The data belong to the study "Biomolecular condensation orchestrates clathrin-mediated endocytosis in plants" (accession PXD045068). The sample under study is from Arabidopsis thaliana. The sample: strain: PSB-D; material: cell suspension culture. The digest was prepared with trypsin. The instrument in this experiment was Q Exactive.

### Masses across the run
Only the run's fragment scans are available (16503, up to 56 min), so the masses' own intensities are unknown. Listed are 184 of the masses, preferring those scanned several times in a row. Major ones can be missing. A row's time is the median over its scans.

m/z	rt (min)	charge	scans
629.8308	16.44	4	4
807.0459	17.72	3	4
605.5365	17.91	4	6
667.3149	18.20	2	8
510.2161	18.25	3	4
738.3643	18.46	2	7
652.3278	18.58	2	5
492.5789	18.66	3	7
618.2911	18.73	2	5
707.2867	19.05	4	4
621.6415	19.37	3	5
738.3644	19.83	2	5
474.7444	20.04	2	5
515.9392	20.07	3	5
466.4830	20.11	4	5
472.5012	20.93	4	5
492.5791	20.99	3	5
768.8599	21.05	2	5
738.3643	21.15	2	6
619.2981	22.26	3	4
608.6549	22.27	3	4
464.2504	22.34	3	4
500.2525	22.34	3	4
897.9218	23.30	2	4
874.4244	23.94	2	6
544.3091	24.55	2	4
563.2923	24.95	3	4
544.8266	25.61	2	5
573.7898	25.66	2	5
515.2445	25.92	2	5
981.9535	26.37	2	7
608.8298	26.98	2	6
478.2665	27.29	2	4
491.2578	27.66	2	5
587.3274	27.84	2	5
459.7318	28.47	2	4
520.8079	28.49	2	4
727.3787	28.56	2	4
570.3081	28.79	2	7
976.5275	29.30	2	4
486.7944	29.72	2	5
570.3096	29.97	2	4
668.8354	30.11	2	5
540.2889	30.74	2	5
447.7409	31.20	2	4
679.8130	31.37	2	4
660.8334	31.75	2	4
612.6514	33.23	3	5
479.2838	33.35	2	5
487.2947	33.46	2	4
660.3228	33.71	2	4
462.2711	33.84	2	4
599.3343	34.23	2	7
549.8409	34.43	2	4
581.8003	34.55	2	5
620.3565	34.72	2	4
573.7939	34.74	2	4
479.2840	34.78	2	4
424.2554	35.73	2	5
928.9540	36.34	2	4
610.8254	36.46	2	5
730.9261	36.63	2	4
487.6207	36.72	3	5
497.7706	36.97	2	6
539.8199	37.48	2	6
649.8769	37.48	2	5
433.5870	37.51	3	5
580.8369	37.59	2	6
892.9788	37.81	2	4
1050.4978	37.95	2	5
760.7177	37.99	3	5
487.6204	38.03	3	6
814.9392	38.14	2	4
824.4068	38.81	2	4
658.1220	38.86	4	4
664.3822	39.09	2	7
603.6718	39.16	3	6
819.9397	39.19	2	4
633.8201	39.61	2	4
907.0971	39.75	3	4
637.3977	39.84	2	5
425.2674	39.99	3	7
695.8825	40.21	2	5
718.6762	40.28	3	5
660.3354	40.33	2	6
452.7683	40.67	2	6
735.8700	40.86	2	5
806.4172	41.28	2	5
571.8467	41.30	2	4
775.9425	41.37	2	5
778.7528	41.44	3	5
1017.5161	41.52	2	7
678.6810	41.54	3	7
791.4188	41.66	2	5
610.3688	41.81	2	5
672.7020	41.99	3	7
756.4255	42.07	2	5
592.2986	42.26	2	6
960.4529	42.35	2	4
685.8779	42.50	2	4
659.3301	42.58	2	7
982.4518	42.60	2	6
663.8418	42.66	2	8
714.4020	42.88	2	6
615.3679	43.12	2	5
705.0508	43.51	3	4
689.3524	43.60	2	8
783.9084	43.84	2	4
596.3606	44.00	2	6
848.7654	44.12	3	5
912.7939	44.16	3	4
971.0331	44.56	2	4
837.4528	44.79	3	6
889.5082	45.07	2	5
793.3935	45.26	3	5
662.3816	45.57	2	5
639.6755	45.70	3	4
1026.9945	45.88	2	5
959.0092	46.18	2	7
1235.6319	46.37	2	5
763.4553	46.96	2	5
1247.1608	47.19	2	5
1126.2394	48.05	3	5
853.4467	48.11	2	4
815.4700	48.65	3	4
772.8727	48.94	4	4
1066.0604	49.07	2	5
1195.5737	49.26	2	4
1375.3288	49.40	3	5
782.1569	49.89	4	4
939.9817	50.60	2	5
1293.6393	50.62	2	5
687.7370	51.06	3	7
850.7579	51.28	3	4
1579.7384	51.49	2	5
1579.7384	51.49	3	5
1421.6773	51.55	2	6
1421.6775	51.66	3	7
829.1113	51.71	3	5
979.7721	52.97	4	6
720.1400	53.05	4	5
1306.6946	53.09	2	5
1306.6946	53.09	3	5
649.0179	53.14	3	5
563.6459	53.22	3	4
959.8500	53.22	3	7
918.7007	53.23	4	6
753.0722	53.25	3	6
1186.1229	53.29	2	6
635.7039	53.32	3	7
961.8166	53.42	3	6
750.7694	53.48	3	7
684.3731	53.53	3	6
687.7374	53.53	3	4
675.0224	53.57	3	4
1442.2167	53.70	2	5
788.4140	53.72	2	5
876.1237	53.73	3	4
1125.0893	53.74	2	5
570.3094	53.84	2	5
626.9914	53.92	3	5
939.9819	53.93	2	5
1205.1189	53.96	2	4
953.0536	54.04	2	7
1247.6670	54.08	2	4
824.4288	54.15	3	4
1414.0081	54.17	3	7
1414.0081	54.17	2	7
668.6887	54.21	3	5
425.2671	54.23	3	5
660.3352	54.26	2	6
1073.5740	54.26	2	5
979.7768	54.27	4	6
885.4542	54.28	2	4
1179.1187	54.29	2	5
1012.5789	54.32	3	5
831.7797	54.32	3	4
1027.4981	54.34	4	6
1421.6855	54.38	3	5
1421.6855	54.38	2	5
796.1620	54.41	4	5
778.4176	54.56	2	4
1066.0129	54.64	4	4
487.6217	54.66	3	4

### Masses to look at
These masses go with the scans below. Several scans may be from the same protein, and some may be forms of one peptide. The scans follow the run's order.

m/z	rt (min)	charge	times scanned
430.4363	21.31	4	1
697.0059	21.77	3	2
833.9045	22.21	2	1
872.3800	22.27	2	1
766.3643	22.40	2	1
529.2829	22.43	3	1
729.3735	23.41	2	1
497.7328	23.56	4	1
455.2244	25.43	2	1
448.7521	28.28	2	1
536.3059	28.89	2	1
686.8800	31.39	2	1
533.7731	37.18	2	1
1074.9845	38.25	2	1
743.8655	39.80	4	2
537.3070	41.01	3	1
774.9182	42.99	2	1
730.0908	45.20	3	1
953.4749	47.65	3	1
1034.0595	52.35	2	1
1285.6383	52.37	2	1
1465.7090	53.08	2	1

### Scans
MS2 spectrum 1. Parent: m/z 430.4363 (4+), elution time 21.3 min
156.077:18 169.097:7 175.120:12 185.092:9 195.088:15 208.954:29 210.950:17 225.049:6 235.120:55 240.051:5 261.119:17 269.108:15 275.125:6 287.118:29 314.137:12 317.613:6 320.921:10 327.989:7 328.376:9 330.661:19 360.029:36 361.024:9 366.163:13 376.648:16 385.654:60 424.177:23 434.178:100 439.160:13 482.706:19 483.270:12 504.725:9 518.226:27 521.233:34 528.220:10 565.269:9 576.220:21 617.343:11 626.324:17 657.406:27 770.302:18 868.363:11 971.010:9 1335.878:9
Labelled peaks: y1 = 156.077; y2 = 287.118; y3 = 424.177; y4 = 521.233; y4++ = 261.119; b2 = 195.088; b7 = 770.302; b7++ = 385.654; b8++ = 434.178; b9++ = 482.706; b10++ = 518.226; y2-H2O = 269.108; b3-H2O = 314.137; b7-H2O++ = 376.648; internal PA = 169.097; internal PH = 235.120; internal HH = 275.125; internal PHM = 366.163; internal HGED = 439.160
Peptide call: GHHHGEDPPAYPHMH
Confidence: 99%
Source protein: Cytochrome c oxidase subunit 6a, mitochondrial (COX6A, Q9T070)

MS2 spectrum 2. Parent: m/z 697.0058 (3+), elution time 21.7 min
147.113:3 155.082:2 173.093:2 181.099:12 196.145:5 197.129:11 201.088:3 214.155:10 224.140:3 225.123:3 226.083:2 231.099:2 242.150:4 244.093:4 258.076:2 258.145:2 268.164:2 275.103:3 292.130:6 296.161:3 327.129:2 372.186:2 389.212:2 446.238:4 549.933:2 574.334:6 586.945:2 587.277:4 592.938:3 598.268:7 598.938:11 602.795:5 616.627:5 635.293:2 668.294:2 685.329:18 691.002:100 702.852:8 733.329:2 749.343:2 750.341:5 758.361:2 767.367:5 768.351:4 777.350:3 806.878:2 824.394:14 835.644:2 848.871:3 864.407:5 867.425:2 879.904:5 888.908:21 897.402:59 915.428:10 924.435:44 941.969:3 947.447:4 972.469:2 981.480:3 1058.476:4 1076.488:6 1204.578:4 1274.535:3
Labelled peaks: y1 = 147.113; y3 = 389.212; y4 = 446.238; y5 = 574.334; y8 = 947.447; y9 = 1076.488; y10 = 1204.578; y10++ = 602.795; y12++ = 702.852; y13++ = 767.367; y14++ = 824.394; y15++ = 888.908; y16++ = 924.435; y16+++ = 616.627; b2 = 242.150; y2-NH3 = 258.145; y3-NH3 = 372.186; y9-H2O = 1058.476; y13-H2O++ = 758.361; y15-H2O++ = 879.904; y16-H2O++ = 915.428; y17-NH3++ = 972.469; b2-H2O = 224.140; b2-NH3 = 225.123; b3-NH3 = 296.161; b6-NH3 = 668.294; b7-H2O = 768.351; b8-H2O = 867.425; b13-H2O++ = 749.343; a2 = 214.155; precursor-H2O+++ = 691.002; internal AE-CO = 173.093; internal AE = 201.088; internal EN-H2O = 226.083; internal ET = 231.099; internal EN = 244.093
Peptide call: QLAENETVKEEEDKGNQK
Confidence: 99%
Source protein: At5g12410 (At5g12410, Q94CK1)

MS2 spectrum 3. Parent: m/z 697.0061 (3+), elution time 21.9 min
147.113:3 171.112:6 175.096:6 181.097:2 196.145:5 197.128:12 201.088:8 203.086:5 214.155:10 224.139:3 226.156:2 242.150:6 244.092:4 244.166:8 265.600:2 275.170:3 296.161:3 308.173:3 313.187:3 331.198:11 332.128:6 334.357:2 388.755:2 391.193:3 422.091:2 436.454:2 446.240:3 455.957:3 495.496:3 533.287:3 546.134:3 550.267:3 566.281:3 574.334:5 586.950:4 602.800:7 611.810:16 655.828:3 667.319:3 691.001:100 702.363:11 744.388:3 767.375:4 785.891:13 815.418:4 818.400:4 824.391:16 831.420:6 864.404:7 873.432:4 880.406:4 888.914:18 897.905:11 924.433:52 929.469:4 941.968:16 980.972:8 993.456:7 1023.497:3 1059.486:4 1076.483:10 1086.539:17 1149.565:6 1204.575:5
Same precursor as scan 2 and at about the same time. The peaks in common include that scan's y5, y9, y10, y10++, y13++, y14++, y15++ and y16++.
Labelled peaks: y1 = 147.113; y2 = 275.170; y4 = 446.240; y5 = 574.334; y7 = 818.400; y9 = 1076.483; y10 = 1204.575; y10++ = 602.800; y13++ = 767.375; y14++ = 824.391; y15++ = 888.914; y16++ = 924.433; y17++ = 980.972; b2 = 242.150; b3 = 313.187; y15-NH3++ = 880.406; b2-H2O = 224.139; b3-NH3 = 296.161; a2 = 214.155; precursor-H2O+++ = 691.001; internal AE = 201.088; internal EN = 244.092
Peptide call: QLAENETVKEEEDKGNQK
Confidence: 99%
Source protein: At5g12410 (At5g12410, Q94CK1)

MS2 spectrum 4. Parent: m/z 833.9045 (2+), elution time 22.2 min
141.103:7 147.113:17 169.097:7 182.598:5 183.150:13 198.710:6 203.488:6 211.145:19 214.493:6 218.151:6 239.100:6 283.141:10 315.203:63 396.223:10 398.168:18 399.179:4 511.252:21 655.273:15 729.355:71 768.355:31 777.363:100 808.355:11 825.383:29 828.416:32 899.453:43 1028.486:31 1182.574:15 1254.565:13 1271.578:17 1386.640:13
Labelled peaks: y1 = 147.113; y2 = 218.151; y3 = 315.203; y7 = 729.355; y8 = 828.416; y9 = 899.453; y10 = 1028.486; y12 = 1271.578; y15++ = 777.363; b2 = 211.145; b4 = 396.223; b5 = 511.252; b7 = 768.355; y12-NH3 = 1254.565; a2 = 183.150; precursor-NH3++ = 825.383; internal PA-CO = 141.103; internal PA = 169.097; internal PAN = 283.141; internal PAND = 398.168
Peptide call: LPANDQEAVGNNEPAK
Confidence: 99%
Source protein: SAP domain-containing protein (C24_LOCUS20727, A0A5S9Y107)

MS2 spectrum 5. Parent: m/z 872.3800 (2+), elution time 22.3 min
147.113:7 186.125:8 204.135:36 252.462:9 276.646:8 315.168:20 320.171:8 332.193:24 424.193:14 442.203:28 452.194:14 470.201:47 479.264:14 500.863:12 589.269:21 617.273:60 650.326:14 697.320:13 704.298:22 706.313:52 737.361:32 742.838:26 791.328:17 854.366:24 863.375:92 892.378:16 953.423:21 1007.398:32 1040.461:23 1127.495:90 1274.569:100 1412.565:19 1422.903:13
Labelled peaks: y1 = 147.113; y2 = 204.135; y3 = 332.193; y4 = 479.264; y6 = 650.326; y7 = 737.361; y9 = 953.423; y10 = 1040.461; y11 = 1127.495; y12 = 1274.569; y13++ = 706.313; b5 = 470.201; b6 = 617.273; b7 = 704.298; b8 = 791.328; b9 = 892.378; b10 = 1007.398; b14 = 1412.565; y2-H2O = 186.125; y3-NH3 = 315.168; y13-H2O++ = 697.320; b5-H2O = 452.194; a5 = 442.203; a6 = 589.269; precursor-H2O++ = 863.375
Peptide call: SGSTHFSSTDSGNFQGK
Confidence: 99%
Source protein: At1g29350/F15D2_27 (Q8W0Z3)

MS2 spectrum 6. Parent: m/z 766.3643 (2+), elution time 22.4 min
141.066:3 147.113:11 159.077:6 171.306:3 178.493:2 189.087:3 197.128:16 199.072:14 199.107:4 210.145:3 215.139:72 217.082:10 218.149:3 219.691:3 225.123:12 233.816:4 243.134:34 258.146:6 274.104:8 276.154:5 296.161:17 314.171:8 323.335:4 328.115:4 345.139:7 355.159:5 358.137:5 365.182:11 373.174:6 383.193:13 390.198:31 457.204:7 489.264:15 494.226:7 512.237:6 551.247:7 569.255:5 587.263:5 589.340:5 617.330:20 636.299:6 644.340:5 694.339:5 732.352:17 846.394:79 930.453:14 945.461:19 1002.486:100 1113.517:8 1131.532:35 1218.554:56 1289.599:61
Labelled peaks: y1 = 147.113; y2 = 276.154; y3 = 390.198; y4 = 489.264; y5 = 617.330; y6 = 732.352; y7 = 846.394; y8 = 945.461; y9 = 1002.486; y10 = 1131.532; y11 = 1218.554; y12 = 1289.599; b2 = 243.134; b3 = 314.171; b6 = 587.263; y2-H2O = 258.146; y3-NH3 = 373.174; y10-H2O = 1113.517; y12-H2O++ = 636.299; b2-H2O = 225.123; b3-H2O = 296.161; b4-H2O = 383.193; b5-H2O = 512.237; b6-H2O = 569.255; a2 = 215.139; internal AS-H2O = 141.066; internal AS = 159.077; internal SE-CO = 189.087; internal SE-H2O = 199.072; internal SE = 217.082; internal SEG = 274.104; internal ASEG = 345.139; internal NDQ = 358.137; internal VNDQ = 457.204
Peptide call: EIASEGVNDQVNEK
Confidence: 99%
Source protein: At5g12410 (At5g12410, Q94CK1)

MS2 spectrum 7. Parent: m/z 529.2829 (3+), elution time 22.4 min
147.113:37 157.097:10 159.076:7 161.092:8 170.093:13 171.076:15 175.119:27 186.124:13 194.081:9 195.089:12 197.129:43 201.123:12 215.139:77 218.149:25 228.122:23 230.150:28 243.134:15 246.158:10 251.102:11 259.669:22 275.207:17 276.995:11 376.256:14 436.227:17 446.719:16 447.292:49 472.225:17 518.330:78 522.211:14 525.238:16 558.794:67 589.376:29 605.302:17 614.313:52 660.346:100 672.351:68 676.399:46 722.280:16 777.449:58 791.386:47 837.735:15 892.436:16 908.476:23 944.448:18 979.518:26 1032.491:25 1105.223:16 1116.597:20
Labelled peaks: y1 = 147.113; y2 = 275.207; y3 = 376.256; y4 = 447.292; y5 = 518.330; y5++ = 259.669; y6 = 589.376; y7 = 676.399; y8 = 777.449; y9 = 908.476; y10 = 979.518; y11 = 1116.597; y11++ = 558.794; y13++ = 672.351; b2 = 243.134; y12-NH3++ = 614.313; b6-H2O = 660.346; b7-H2O = 791.386; b8-H2O = 892.436; b8-H2O++ = 446.719; a2 = 215.139; internal SA = 159.076; internal TK = 230.150
Peptide call: EIVQHAMTSAAATKK
Confidence: 99%
Source protein: At5g12410 (At5g12410, Q94CK1)

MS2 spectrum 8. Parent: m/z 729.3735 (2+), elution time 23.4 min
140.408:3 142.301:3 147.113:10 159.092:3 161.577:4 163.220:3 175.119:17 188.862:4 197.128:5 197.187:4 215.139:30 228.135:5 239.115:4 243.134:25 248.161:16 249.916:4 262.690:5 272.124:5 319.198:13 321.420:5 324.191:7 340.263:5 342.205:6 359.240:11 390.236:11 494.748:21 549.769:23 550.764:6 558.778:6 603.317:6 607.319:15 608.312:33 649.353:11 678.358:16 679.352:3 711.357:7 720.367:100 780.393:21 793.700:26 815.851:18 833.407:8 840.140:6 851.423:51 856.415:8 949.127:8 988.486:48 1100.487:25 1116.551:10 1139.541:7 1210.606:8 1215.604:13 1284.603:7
Relative to scan 7, this peptide measures about 128.09 Da lighter. Shared peaks include scan 7's b2 and y1. Shifted by that mass: scan 7's y3 to 248.161 (y2 here), y4 to 319.198 (y3 here), y5 to 390.236 (y4 here), y8 to 649.353 (y7 here), y9 to 780.393 (y8 here).
Labelled peaks: y1 = 147.113; y2 = 248.161; y3 = 319.198; y4 = 390.236; y7 = 649.353; y8 = 780.393; y9 = 851.423; y10 = 988.486; y10++ = 494.748; y11 = 1116.551; y11++ = 558.778; y12 = 1215.604; y12++ = 608.312; b2 = 243.134; b3 = 342.205; b5 = 607.319; b6 = 678.358; b11 = 1139.541; y11-H2O++ = 549.769; b3-H2O = 324.191; a2 = 215.139; precursor-H2O++ = 720.367; internal VQ = 228.135
Peptide call: EIVQHAMTSAAATK
Confidence: 99%
Source protein: At5g12410 (At5g12410, Q94CK1)
Probable co-eluting peptide: EVINREDEDIAR (2+, m/z 729.86): y1 = 175.119; y3 = 359.240; b7 = 856.415; b9 = 1100.487; b11 = 1284.603

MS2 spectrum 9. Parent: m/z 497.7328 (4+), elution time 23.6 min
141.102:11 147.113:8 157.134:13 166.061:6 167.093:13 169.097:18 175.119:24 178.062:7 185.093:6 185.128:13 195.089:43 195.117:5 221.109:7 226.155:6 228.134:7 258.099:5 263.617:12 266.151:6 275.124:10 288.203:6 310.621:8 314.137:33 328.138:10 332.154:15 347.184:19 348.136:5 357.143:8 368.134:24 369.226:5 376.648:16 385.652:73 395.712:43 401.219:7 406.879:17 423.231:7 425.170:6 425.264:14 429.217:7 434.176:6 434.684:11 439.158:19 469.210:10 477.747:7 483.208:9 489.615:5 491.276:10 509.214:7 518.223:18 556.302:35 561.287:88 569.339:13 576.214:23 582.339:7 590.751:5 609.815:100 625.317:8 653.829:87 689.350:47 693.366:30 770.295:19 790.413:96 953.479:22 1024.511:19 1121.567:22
Compared with scan 1, the neutral mass is about 269.19 Da heavier. Recurring here: scan 1's b2, b7, b7++, b8++ and b10++. Moved by the same mass, divided by the ion's charge: scan 1's y1 to 425.264 (y3 here), y2 to 556.302 (y4 here), y3 to 693.366 (y5 here), y4 to 790.413 (y6 here), y4++ to 395.712 (y6++ here).
Labelled peaks: y1 = 175.119; y2 = 288.203; y3 = 425.264; y4 = 556.302; y5 = 693.366; y5++ = 347.184; y6 = 790.413; y6++ = 395.712; y7 = 953.479; y8 = 1024.511; y9 = 1121.567; y9++ = 561.287; y10++ = 609.815; y10+++ = 406.879; b2 = 195.089; b4 = 469.210; b5++ = 263.617; b6++ = 328.138; b7 = 770.295; b7++ = 385.652; b8++ = 434.176; b10++ = 518.223; b3-H2O = 314.137; b7-H2O++ = 376.648; b8-H2O++ = 425.170; b10-H2O++ = 509.214; b11-H2O++ = 590.751; a2 = 167.093; internal PA-CO = 141.102; internal PA = 169.097; internal PPA = 266.151; internal HH = 275.124; internal HGED = 439.158
Peptide call: GHHHGEDPPAYPHMHIR
Confidence: 99%
Source protein: Cytochrome c oxidase subunit 6a, mitochondrial (COX6A, Q9T070)

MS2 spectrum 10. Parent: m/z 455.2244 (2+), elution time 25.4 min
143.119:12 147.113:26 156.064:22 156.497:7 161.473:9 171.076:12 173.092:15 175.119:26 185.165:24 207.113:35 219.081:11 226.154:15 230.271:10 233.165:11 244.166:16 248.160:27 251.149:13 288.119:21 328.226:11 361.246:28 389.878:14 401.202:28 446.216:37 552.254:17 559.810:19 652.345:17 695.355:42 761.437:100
Labelled peaks: no assignments
Peptide call: no peptide assigned

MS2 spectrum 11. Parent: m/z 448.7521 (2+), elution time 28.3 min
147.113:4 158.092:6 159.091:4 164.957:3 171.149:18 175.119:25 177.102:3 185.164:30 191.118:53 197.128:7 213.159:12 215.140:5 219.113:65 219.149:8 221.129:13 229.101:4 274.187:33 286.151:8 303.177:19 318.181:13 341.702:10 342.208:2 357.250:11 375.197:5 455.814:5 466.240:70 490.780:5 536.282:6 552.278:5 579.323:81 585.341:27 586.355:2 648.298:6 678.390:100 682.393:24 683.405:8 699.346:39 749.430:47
Labelled peaks: y1 = 175.119; y3 = 303.177; y4 = 466.240; y5 = 579.323; y6 = 678.390; y7 = 749.430; b2 = 219.113; b3 = 318.181; y1-NH3 = 158.092; y3-NH3 = 286.151; a2 = 191.118; internal VL-CO = 185.164; internal VL = 213.159
Peptide call: FAVLYGAR
Confidence: 99%
Source protein: At5g12410 (At5g12410, Q94CK1)

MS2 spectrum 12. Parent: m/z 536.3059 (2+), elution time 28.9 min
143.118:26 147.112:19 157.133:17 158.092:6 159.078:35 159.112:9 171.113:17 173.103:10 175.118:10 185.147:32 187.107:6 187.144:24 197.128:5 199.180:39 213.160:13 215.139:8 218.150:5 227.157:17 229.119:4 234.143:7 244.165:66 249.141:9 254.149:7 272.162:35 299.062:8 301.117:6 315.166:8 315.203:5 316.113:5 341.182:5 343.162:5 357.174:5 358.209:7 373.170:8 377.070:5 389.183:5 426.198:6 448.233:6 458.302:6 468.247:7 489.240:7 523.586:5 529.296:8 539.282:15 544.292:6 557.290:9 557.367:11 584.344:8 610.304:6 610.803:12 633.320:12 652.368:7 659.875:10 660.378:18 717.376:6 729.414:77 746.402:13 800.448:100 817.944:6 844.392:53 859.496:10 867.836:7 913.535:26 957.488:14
Labelled peaks: y1 = 147.112; y2 = 244.165; y4 = 458.302; y5 = 557.367; y7 = 729.414; y8 = 800.448; y9 = 913.535; b2 = 159.078; b3 = 272.162; b3-H2O = 254.149; internal AGDV = 343.162; internal LAGD = 357.174; internal GDVT = 373.170
Peptide call: SALAGDVTLPK
Confidence: 99%
Source protein: Mitochondrial uncoupling protein 1 (PUMP1, O81845)

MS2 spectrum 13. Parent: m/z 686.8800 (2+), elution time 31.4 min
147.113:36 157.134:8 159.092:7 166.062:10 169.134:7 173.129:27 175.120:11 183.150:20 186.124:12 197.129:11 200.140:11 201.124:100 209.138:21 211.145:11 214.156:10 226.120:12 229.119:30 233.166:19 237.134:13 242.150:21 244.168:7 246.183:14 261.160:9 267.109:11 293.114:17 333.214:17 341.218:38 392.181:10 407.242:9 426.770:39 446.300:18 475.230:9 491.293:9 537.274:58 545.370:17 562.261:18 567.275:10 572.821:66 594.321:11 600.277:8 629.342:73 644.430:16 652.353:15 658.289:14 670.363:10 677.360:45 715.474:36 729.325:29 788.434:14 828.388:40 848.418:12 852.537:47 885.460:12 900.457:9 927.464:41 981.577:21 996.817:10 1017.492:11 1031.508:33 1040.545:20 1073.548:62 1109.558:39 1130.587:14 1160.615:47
Labelled peaks: y1 = 147.113; y2 = 246.183; y3 = 333.214; y4 = 446.300; y5 = 545.370; y6 = 644.430; y7 = 715.474; y8 = 852.537; y8++ = 426.770; y9 = 981.577; y9++ = 491.293; y10++ = 572.821; b2 = 229.119; b3 = 392.181; b5 = 658.289; b6 = 729.325; b7 = 828.388; b8 = 927.464; b9 = 1040.545; b10-H2O = 1109.558; a2 = 201.124; internal EH = 267.109; internal YE = 293.114; internal HAVV = 407.242
Peptide call: DIYEHAVVLSVK
Confidence: 99%
Source protein: 26S proteasome non-ATPase regulatory subunit 8 homolog A (RPN12A, Q9SGW3)

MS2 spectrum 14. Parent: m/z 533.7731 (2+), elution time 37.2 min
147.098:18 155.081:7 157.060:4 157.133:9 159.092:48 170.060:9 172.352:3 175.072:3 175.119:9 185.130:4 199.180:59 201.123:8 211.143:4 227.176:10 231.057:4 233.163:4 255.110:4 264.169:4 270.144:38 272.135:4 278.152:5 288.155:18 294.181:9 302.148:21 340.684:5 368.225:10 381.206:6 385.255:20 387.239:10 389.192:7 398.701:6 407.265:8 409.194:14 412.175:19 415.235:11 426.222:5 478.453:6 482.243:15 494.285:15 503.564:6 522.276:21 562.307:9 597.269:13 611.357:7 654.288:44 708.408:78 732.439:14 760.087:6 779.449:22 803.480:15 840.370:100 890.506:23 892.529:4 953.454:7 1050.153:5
Labelled peaks: y2 = 278.152; y4 = 482.243; y5 = 597.269; y6 = 654.288; y7 = 840.370; y8 = 953.454; b2 = 227.176; y7-NH3++ = 412.175; a2 = 199.180; a3 = 385.255; immonium W = 159.092
Peptide call: LIWGN(+0.98)GFMK
Confidence: 99%
Source protein: Protein EARLY-RESPONSIVE TO DEHYDRATION 7, chloroplastic (ERD7, O48832)

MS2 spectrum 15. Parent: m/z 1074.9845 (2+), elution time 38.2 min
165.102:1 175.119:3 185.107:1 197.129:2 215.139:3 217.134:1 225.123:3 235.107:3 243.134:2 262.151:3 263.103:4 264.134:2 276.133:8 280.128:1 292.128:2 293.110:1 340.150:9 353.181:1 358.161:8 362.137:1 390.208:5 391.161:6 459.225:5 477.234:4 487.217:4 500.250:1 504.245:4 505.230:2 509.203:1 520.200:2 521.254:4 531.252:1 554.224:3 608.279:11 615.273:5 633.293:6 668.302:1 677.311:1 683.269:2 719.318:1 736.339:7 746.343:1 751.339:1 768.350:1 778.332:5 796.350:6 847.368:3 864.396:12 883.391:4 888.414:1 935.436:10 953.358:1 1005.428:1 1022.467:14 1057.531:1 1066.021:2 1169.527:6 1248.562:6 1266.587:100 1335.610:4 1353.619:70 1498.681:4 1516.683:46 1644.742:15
Labelled peaks: y1 = 175.119; y2 = 262.151; y3 = 390.208; y4 = 521.254; y5 = 608.279; y6 = 736.339; y7 = 864.396; y8 = 935.436; y9 = 1022.467; y10 = 1169.527; y11 = 1266.587; y12 = 1353.619; y12++ = 677.311; y13 = 1516.683; y14 = 1644.742; b2 = 243.134; b3 = 358.161; b4 = 505.230; b5 = 633.293; b6 = 796.350; y6-NH3 = 719.318; y7-NH3 = 847.368; y12-H2O = 1335.610; y12-H2O++ = 668.302; y13-H2O = 1498.681; b2-H2O = 225.123; b3-H2O = 340.150; b4-H2O = 487.217; b5-H2O = 615.273; a2 = 215.139; a4 = 477.234; a6 = 768.350; internal FS = 235.107; internal DF = 263.103; internal QY-CO = 264.134; internal FQ = 276.133; internal QY = 292.128; internal DFQ = 391.161; internal LDFQ = 504.245; internal PFSAQ = 531.252; internal DFQY = 554.224
Peptide call: ELDFQYSPFSAQQSMQSR
Confidence: 99%
Source protein: At1g29350/F15D2_27 (Q8W0Z3)

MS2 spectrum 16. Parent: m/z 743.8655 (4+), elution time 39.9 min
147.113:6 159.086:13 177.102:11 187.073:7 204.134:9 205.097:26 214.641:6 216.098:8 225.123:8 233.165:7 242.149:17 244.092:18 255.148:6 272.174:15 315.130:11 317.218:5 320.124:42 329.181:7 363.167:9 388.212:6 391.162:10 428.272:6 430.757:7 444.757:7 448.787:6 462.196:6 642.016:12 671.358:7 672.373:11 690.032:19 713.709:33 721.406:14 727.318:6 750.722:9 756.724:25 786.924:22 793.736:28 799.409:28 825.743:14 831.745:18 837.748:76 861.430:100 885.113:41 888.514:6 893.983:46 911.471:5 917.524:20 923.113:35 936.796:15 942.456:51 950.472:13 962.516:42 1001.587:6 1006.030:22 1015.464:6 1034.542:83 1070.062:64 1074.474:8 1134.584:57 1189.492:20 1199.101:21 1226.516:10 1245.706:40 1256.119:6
Labelled peaks: y2 = 272.174; y3 = 428.272; y3++ = 214.641; y7++ = 448.787; y12++ = 721.406; y13++ = 786.924; y15++ = 893.983; y16++ = 962.516; y16+++ = 642.016; y17++ = 1006.030; y18++ = 1034.542; y18+++ = 690.032; y19++ = 1070.062; y19+++ = 713.709; y20++ = 1134.584; y20+++ = 756.724; y21++ = 1199.101; y22++ = 1256.119; y22+++ = 837.748; y23+++ = 861.430; y24+++ = 885.113; y26+++ = 942.456; b2 = 205.097; b3 = 320.124; b4 = 391.162; b5 = 462.196; y2-NH3 = 255.148; a2 = 177.102; a4 = 363.167; internal DA = 187.073; internal AGS = 216.098; internal NE = 244.092; internal ANE = 315.130
Peptide call: FGDAANEEAGSHLTMVSTEEILLERPR
Confidence: 99%
Source protein: Eukaryotic translation initiation factor 3 subunit G (AT9943_LOCUS10712, A0A7G2EKT1)

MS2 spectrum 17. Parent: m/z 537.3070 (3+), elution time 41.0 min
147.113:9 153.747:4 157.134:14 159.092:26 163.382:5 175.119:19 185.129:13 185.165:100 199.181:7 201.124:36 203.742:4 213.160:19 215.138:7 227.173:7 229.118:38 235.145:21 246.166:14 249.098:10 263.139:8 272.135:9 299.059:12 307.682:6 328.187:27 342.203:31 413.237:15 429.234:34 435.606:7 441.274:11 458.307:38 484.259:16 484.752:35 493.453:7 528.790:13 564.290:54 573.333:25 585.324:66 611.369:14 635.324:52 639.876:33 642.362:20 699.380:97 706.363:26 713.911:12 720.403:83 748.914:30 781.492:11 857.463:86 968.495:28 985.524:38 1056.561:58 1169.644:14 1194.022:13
Labelled peaks: y1 = 175.119; y4 = 458.307; y5 = 573.333; y6 = 720.403; y7 = 857.463; y7++ = 429.234; y8 = 985.524; y9 = 1056.561; y9++ = 528.790; y10 = 1169.644; y10++ = 585.324; y12++ = 699.380; y13++ = 748.914; b2 = 213.160; b3 = 328.187; b4 = 441.274; y8-NH3 = 968.495; y8-H2O++ = 484.259; y8-NH3++ = 484.752; a2 = 185.165; internal LA-CO = 157.134; internal LA = 185.129; internal DI-CO = 201.124; internal DI = 229.118; internal DIL = 342.203; internal DILA = 413.237
Peptide call: LVDILAQHFDIVAR
Confidence: 99%
Source protein: Adenylosuccinate synthetase, chloroplastic (PURA, Q96529)

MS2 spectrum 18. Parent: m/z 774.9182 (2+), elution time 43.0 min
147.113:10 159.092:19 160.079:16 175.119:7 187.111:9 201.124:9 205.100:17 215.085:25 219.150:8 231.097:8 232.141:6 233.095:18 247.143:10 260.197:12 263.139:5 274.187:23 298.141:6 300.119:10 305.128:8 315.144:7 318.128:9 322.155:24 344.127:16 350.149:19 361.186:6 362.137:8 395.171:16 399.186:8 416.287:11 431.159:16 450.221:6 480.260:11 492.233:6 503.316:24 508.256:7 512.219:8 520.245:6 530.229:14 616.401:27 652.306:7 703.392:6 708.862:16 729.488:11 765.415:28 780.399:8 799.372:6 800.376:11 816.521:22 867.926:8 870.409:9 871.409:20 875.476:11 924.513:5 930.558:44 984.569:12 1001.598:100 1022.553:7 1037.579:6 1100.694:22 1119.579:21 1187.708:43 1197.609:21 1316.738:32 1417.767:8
Labelled peaks: y1 = 147.113; y2 = 260.197; y4 = 416.287; y5 = 503.316; y6 = 616.401; y7 = 729.488; y8 = 816.521; y9 = 930.558; y10 = 1001.598; y12 = 1187.708; y13 = 1316.738; b2 = 233.095; b3 = 362.137; y10-NH3 = 984.569; b2-H2O = 215.085; b3-H2O = 344.127; b4-H2O = 431.159; b5-H2O = 530.229; a2 = 205.100; internal SI = 201.124; internal TE = 231.097; internal TES-H2O = 300.119; internal TES = 318.128
Peptide call: MTESVANSILSGVLK
Confidence: 99%
Source protein: Protein EARLY-RESPONSIVE TO DEHYDRATION 7, chloroplastic (ERD7, O48832)

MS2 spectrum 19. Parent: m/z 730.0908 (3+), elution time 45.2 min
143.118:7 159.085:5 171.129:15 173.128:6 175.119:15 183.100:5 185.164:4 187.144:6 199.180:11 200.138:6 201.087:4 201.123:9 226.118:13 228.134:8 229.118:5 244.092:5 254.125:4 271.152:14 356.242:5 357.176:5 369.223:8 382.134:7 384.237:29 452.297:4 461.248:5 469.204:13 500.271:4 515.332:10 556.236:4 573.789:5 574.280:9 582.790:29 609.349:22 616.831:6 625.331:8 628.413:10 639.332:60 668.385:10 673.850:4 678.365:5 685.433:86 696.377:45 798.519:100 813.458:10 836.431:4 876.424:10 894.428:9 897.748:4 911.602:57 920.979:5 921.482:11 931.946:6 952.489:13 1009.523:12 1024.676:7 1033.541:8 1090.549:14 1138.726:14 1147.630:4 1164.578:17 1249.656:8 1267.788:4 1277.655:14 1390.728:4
Labelled peaks: y1 = 175.119; y4 = 515.332; y5 = 628.413; y6 = 685.433; y7 = 798.519; y8 = 911.602; y9 = 1024.676; y10 = 1138.726; y11 = 1267.788; b2 = 271.152; b3 = 384.237; b5 = 609.349; b6 = 696.377; b8 = 921.482; b8++ = 461.248; b10 = 1164.578; b10++ = 582.790; b11 = 1277.655; b11++ = 639.332; b12 = 1390.728; b2-NH3 = 254.125; b6-H2O = 678.365; b10-H2O++ = 573.789; b10-NH3++ = 574.280; a3 = 356.242; a6 = 668.385; a11 = 1249.656; internal NL-CO = 200.138; internal PQ = 226.118; internal NL = 228.134; internal EN = 244.092; internal ENL = 357.176; internal PQEN = 469.204
Peptide call: NRIPQSPQENLILGLNLLR
Confidence: 99%
Source protein: 26S proteasome non-ATPase regulatory subunit 8 homolog A (RPN12A, Q9SGW3)

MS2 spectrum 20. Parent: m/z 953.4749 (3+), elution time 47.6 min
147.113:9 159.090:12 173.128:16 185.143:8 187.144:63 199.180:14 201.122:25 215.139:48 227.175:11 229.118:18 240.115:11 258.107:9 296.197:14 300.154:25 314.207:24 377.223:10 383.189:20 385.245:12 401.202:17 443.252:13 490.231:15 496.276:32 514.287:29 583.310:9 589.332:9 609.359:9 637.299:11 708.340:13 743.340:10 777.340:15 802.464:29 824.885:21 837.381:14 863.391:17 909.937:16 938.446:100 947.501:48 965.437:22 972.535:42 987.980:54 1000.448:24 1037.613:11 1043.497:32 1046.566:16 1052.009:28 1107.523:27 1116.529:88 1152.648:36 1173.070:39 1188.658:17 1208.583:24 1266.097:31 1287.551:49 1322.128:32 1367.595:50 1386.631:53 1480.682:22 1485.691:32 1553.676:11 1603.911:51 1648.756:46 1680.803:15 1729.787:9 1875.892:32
Labelled peaks: y1 = 147.113; y3 = 377.223; y8 = 863.391; y9 = 1000.448; y12 = 1287.551; y13 = 1386.631; y14 = 1485.691; y15 = 1648.756; y15++ = 824.885; y17++ = 909.937; y18 = 1875.892; y18++ = 938.446; y19++ = 987.980; y20++ = 1052.009; y21++ = 1116.529; y22++ = 1173.070; y23++ = 1208.583; y24++ = 1266.097; b2 = 215.139; b4 = 443.252; b5 = 514.287; y20-NH3++ = 1043.497; y21-H2O++ = 1107.523; b5-H2O = 496.276; b6-H2O = 609.359; a2 = 187.144; internal VT-CO = 173.128; internal IL-CO = 199.180; internal VT = 201.122; internal IL = 227.175; internal LD = 229.118; internal EQ = 258.107; internal LDA = 300.154
Peptide call: TILDAIEQVGGIYVVTADHGNAEDMVK
Confidence: 99%
Source protein: Probable 2,3-bisphosphoglycerate-independent phosphoglycerate mutase 2 (PGM2, Q9M9K1)

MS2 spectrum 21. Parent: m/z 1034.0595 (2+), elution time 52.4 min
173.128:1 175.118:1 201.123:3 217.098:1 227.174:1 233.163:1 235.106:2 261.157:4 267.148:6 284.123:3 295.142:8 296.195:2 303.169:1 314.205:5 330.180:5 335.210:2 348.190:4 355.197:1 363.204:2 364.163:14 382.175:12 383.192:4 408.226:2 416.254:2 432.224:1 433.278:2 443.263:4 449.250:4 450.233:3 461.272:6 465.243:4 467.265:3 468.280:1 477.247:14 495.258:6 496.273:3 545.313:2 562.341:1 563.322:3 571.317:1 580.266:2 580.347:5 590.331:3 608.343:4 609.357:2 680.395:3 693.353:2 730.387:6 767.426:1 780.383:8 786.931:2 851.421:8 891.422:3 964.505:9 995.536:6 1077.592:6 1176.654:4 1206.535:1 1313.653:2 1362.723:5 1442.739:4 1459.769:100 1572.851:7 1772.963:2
Labelled peaks: y2 = 261.157; y3 = 408.226; y4 = 465.243; y5 = 580.266; y6 = 693.353; y7 = 780.383; y8 = 851.421; y9 = 964.505; y10 = 1077.592; y11 = 1176.654; y13 = 1362.723; y14 = 1459.769; y14++ = 730.387; y15 = 1572.851; y15++ = 786.931; y17 = 1772.963; b2 = 295.142; b3 = 382.175; b4 = 495.258; b5 = 608.343; y14-NH3 = 1442.739; b3-H2O = 364.163; b4-H2O = 477.247; b5-H2O = 590.331; a2 = 267.148; a4 = 467.265; a5 = 580.347; internal SL-CO = 173.128; internal SL = 201.123; internal FS-H2O = 217.098; internal LL = 227.174; internal FS = 235.106; internal PGE = 284.123; internal SLL-H2O = 296.195; internal SLL = 314.205; internal FSL-H2O = 330.180; internal FSL = 348.190; internal PGEV = 383.192; internal FSLL = 461.272; internal PGEVI = 496.273; internal PGEVIL = 609.357
Peptide call: FFSLLPGEVILASLDGFNK
Confidence: 99%
Source protein: Protein EARLY-RESPONSIVE TO DEHYDRATION 7, chloroplastic (ERD7, O48832)

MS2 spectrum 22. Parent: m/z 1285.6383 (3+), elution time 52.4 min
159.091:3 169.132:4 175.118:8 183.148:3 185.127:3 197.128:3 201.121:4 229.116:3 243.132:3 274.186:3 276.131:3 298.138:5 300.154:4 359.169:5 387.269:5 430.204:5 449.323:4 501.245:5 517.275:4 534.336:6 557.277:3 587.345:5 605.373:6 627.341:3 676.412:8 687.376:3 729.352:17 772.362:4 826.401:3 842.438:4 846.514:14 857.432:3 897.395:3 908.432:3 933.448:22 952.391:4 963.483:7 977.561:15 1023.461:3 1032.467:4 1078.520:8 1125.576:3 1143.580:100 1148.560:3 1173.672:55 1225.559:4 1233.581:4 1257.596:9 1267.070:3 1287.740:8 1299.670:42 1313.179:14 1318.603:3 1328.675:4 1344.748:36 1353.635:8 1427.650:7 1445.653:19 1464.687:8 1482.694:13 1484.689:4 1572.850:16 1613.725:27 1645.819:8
Labelled peaks: y9 = 933.448; y11 = 1143.580; y13 = 1299.670; b3 = 276.131; b5 = 517.275; b7 = 687.376; b9 = 963.483; b10 = 1078.520; b11 = 1225.559; b12 = 1353.635; b13 = 1482.694; b14 = 1613.725; y2-NH3 = 201.121; y11-H2O = 1125.576; b6-NH3 = 557.277; b13-H2O = 1464.687; internal VP-CO = 169.132; internal VP = 197.128; internal LD = 229.116; internal LE = 243.132; internal GLE = 300.154; internal PFGG = 359.169; internal PFGGA = 430.204; internal PFGGAA = 501.245
Peptide call: AGFLQGLEFDFQEMPFGGAALDLVGVPLPEETSTAAK with an M+2 precursor
Confidence: 90%
Source protein: 3-isopropylmalate dehydrogenase 3, chloroplastic (IMDH3, Q9SA14)
Probable co-eluting peptide: ALTEAFEDVGHSSTPEASFSFADLGNPVMGLAAFLVR (3+, m/z 1285.30): y1 = 175.118; b2 = 185.127; y2 = 274.186; y3 = 387.269; y4 = 534.336; y5 = 605.373; y6 = 676.412; y8 = 846.514; y11 = 1173.672; b14 = 1445.653; y15 = 1572.850

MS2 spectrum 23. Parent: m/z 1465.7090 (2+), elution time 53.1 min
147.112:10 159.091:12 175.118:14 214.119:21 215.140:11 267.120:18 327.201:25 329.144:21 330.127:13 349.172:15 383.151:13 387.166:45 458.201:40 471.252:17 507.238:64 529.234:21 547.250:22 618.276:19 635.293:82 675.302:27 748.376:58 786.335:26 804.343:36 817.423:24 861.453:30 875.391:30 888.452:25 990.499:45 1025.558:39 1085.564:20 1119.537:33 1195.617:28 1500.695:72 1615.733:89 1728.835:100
Labelled peaks: y1 = 147.112; y3 = 349.172; y5 = 507.238; y6 = 635.293; y7 = 748.376; y8 = 861.453; y9 = 990.499; y10 = 1119.537; y13 = 1500.695; y14 = 1615.733; y15 = 1728.835; b5 = 547.250; b6 = 675.302; b7 = 804.343; b8 = 875.391; y6-NH3 = 618.276; b3-H2O = 387.166; b4-H2O = 458.201; b5-H2O = 529.234; b7-H2O = 786.335; internal NV = 214.119; internal INV = 327.201; internal AQE = 329.144
Peptide call: EFQAAQEAINVIDSFFEELIQGTDSK with an M+1 precursor
Confidence: 95%
Source protein: At5g12410 (At5g12410, Q94CK1)

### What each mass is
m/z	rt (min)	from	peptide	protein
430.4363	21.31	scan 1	GHHHGEDPPAYPHMH	COX6A
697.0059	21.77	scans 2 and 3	QLAENETVKEEEDKGNQK	At5g12410 (Q94CK1)
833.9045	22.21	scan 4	LPANDQEAVGNNEPAK	SAP domain-containing protein (A0A5S9Y107)
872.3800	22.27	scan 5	SGSTHFSSTDSGNFQGK	At1g29350/F15D2_27 (Q8W0Z3)
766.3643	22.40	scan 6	EIASEGVNDQVNEK	At5g12410 (Q94CK1)
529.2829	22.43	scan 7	EIVQHAMTSAAATKK	At5g12410 (Q94CK1)
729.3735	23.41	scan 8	EIVQHAMTSAAATK	At5g12410 (Q94CK1)
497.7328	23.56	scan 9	GHHHGEDPPAYPHMHIR	COX6A
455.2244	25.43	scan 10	unknown	-
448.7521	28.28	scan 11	FAVLYGAR	At5g12410 (Q94CK1)
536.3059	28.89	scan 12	SALAGDVTLPK	PUMP1
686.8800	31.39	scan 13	DIYEHAVVLSVK	RPN12A
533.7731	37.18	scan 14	LIWGN(+0.98)GFMK	ERD7
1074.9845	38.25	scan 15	ELDFQYSPFSAQQSMQSR	At1g29350/F15D2_27 (Q8W0Z3)
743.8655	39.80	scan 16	FGDAANEEAGSHLTMVSTEEILLERPR	Eukaryotic translation initiation factor 3 subunit G (A0A7G2EKT1)
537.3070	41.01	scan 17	LVDILAQHFDIVAR	PURA
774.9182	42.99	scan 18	MTESVANSILSGVLK	ERD7
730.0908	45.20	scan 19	NRIPQSPQENLILGLNLLR	RPN12A
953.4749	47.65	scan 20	TILDAIEQVGGIYVVTADHGNAEDMVK	PGM2
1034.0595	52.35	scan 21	FFSLLPGEVILASLDGFNK	ERD7
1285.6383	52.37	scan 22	AGFLQGLEFDFQEMPFGGAALDLVGVPLPEETSTAAK with an M+2 precursor	IMDH3
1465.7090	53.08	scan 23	EFQAAQEAINVIDSFFEELIQGTDSK with an M+1 precursor	At5g12410 (Q94CK1)

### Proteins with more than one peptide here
- Scans 1 and 9: 2 peptides of Cytochrome c oxidase subunit 6a, mitochondrial (COX6A, Q9T070). These scans cover residues 66-82 of its 102 residues.
- Scans 2, 3, 6, 7, 8, 11 and 23: 6 peptides of At5g12410 (At5g12410, Q94CK1). These scans cover residues 45-70, 128-141, 153-170, 245-259 and 304-311 of its 376 residues.
- Scans 5 and 15: 2 peptides of At1g29350/F15D2_27 (Q8W0Z3). These scans cover residues 106-122 and 525-542 of its 832 residues.
- Scans 13 and 19: 2 peptides of 26S proteasome non-ATPase regulatory subunit 8 homolog A (RPN12A, Q9SGW3). These scans cover residues 63-74 and 97-115 of its 267 residues.
- Scans 14, 18 and 21: 3 peptides of Protein EARLY-RESPONSIVE TO DEHYDRATION 7, chloroplastic (ERD7, O48832). These scans cover residues 280-288, 317-331 and 349-367 of its 452 residues.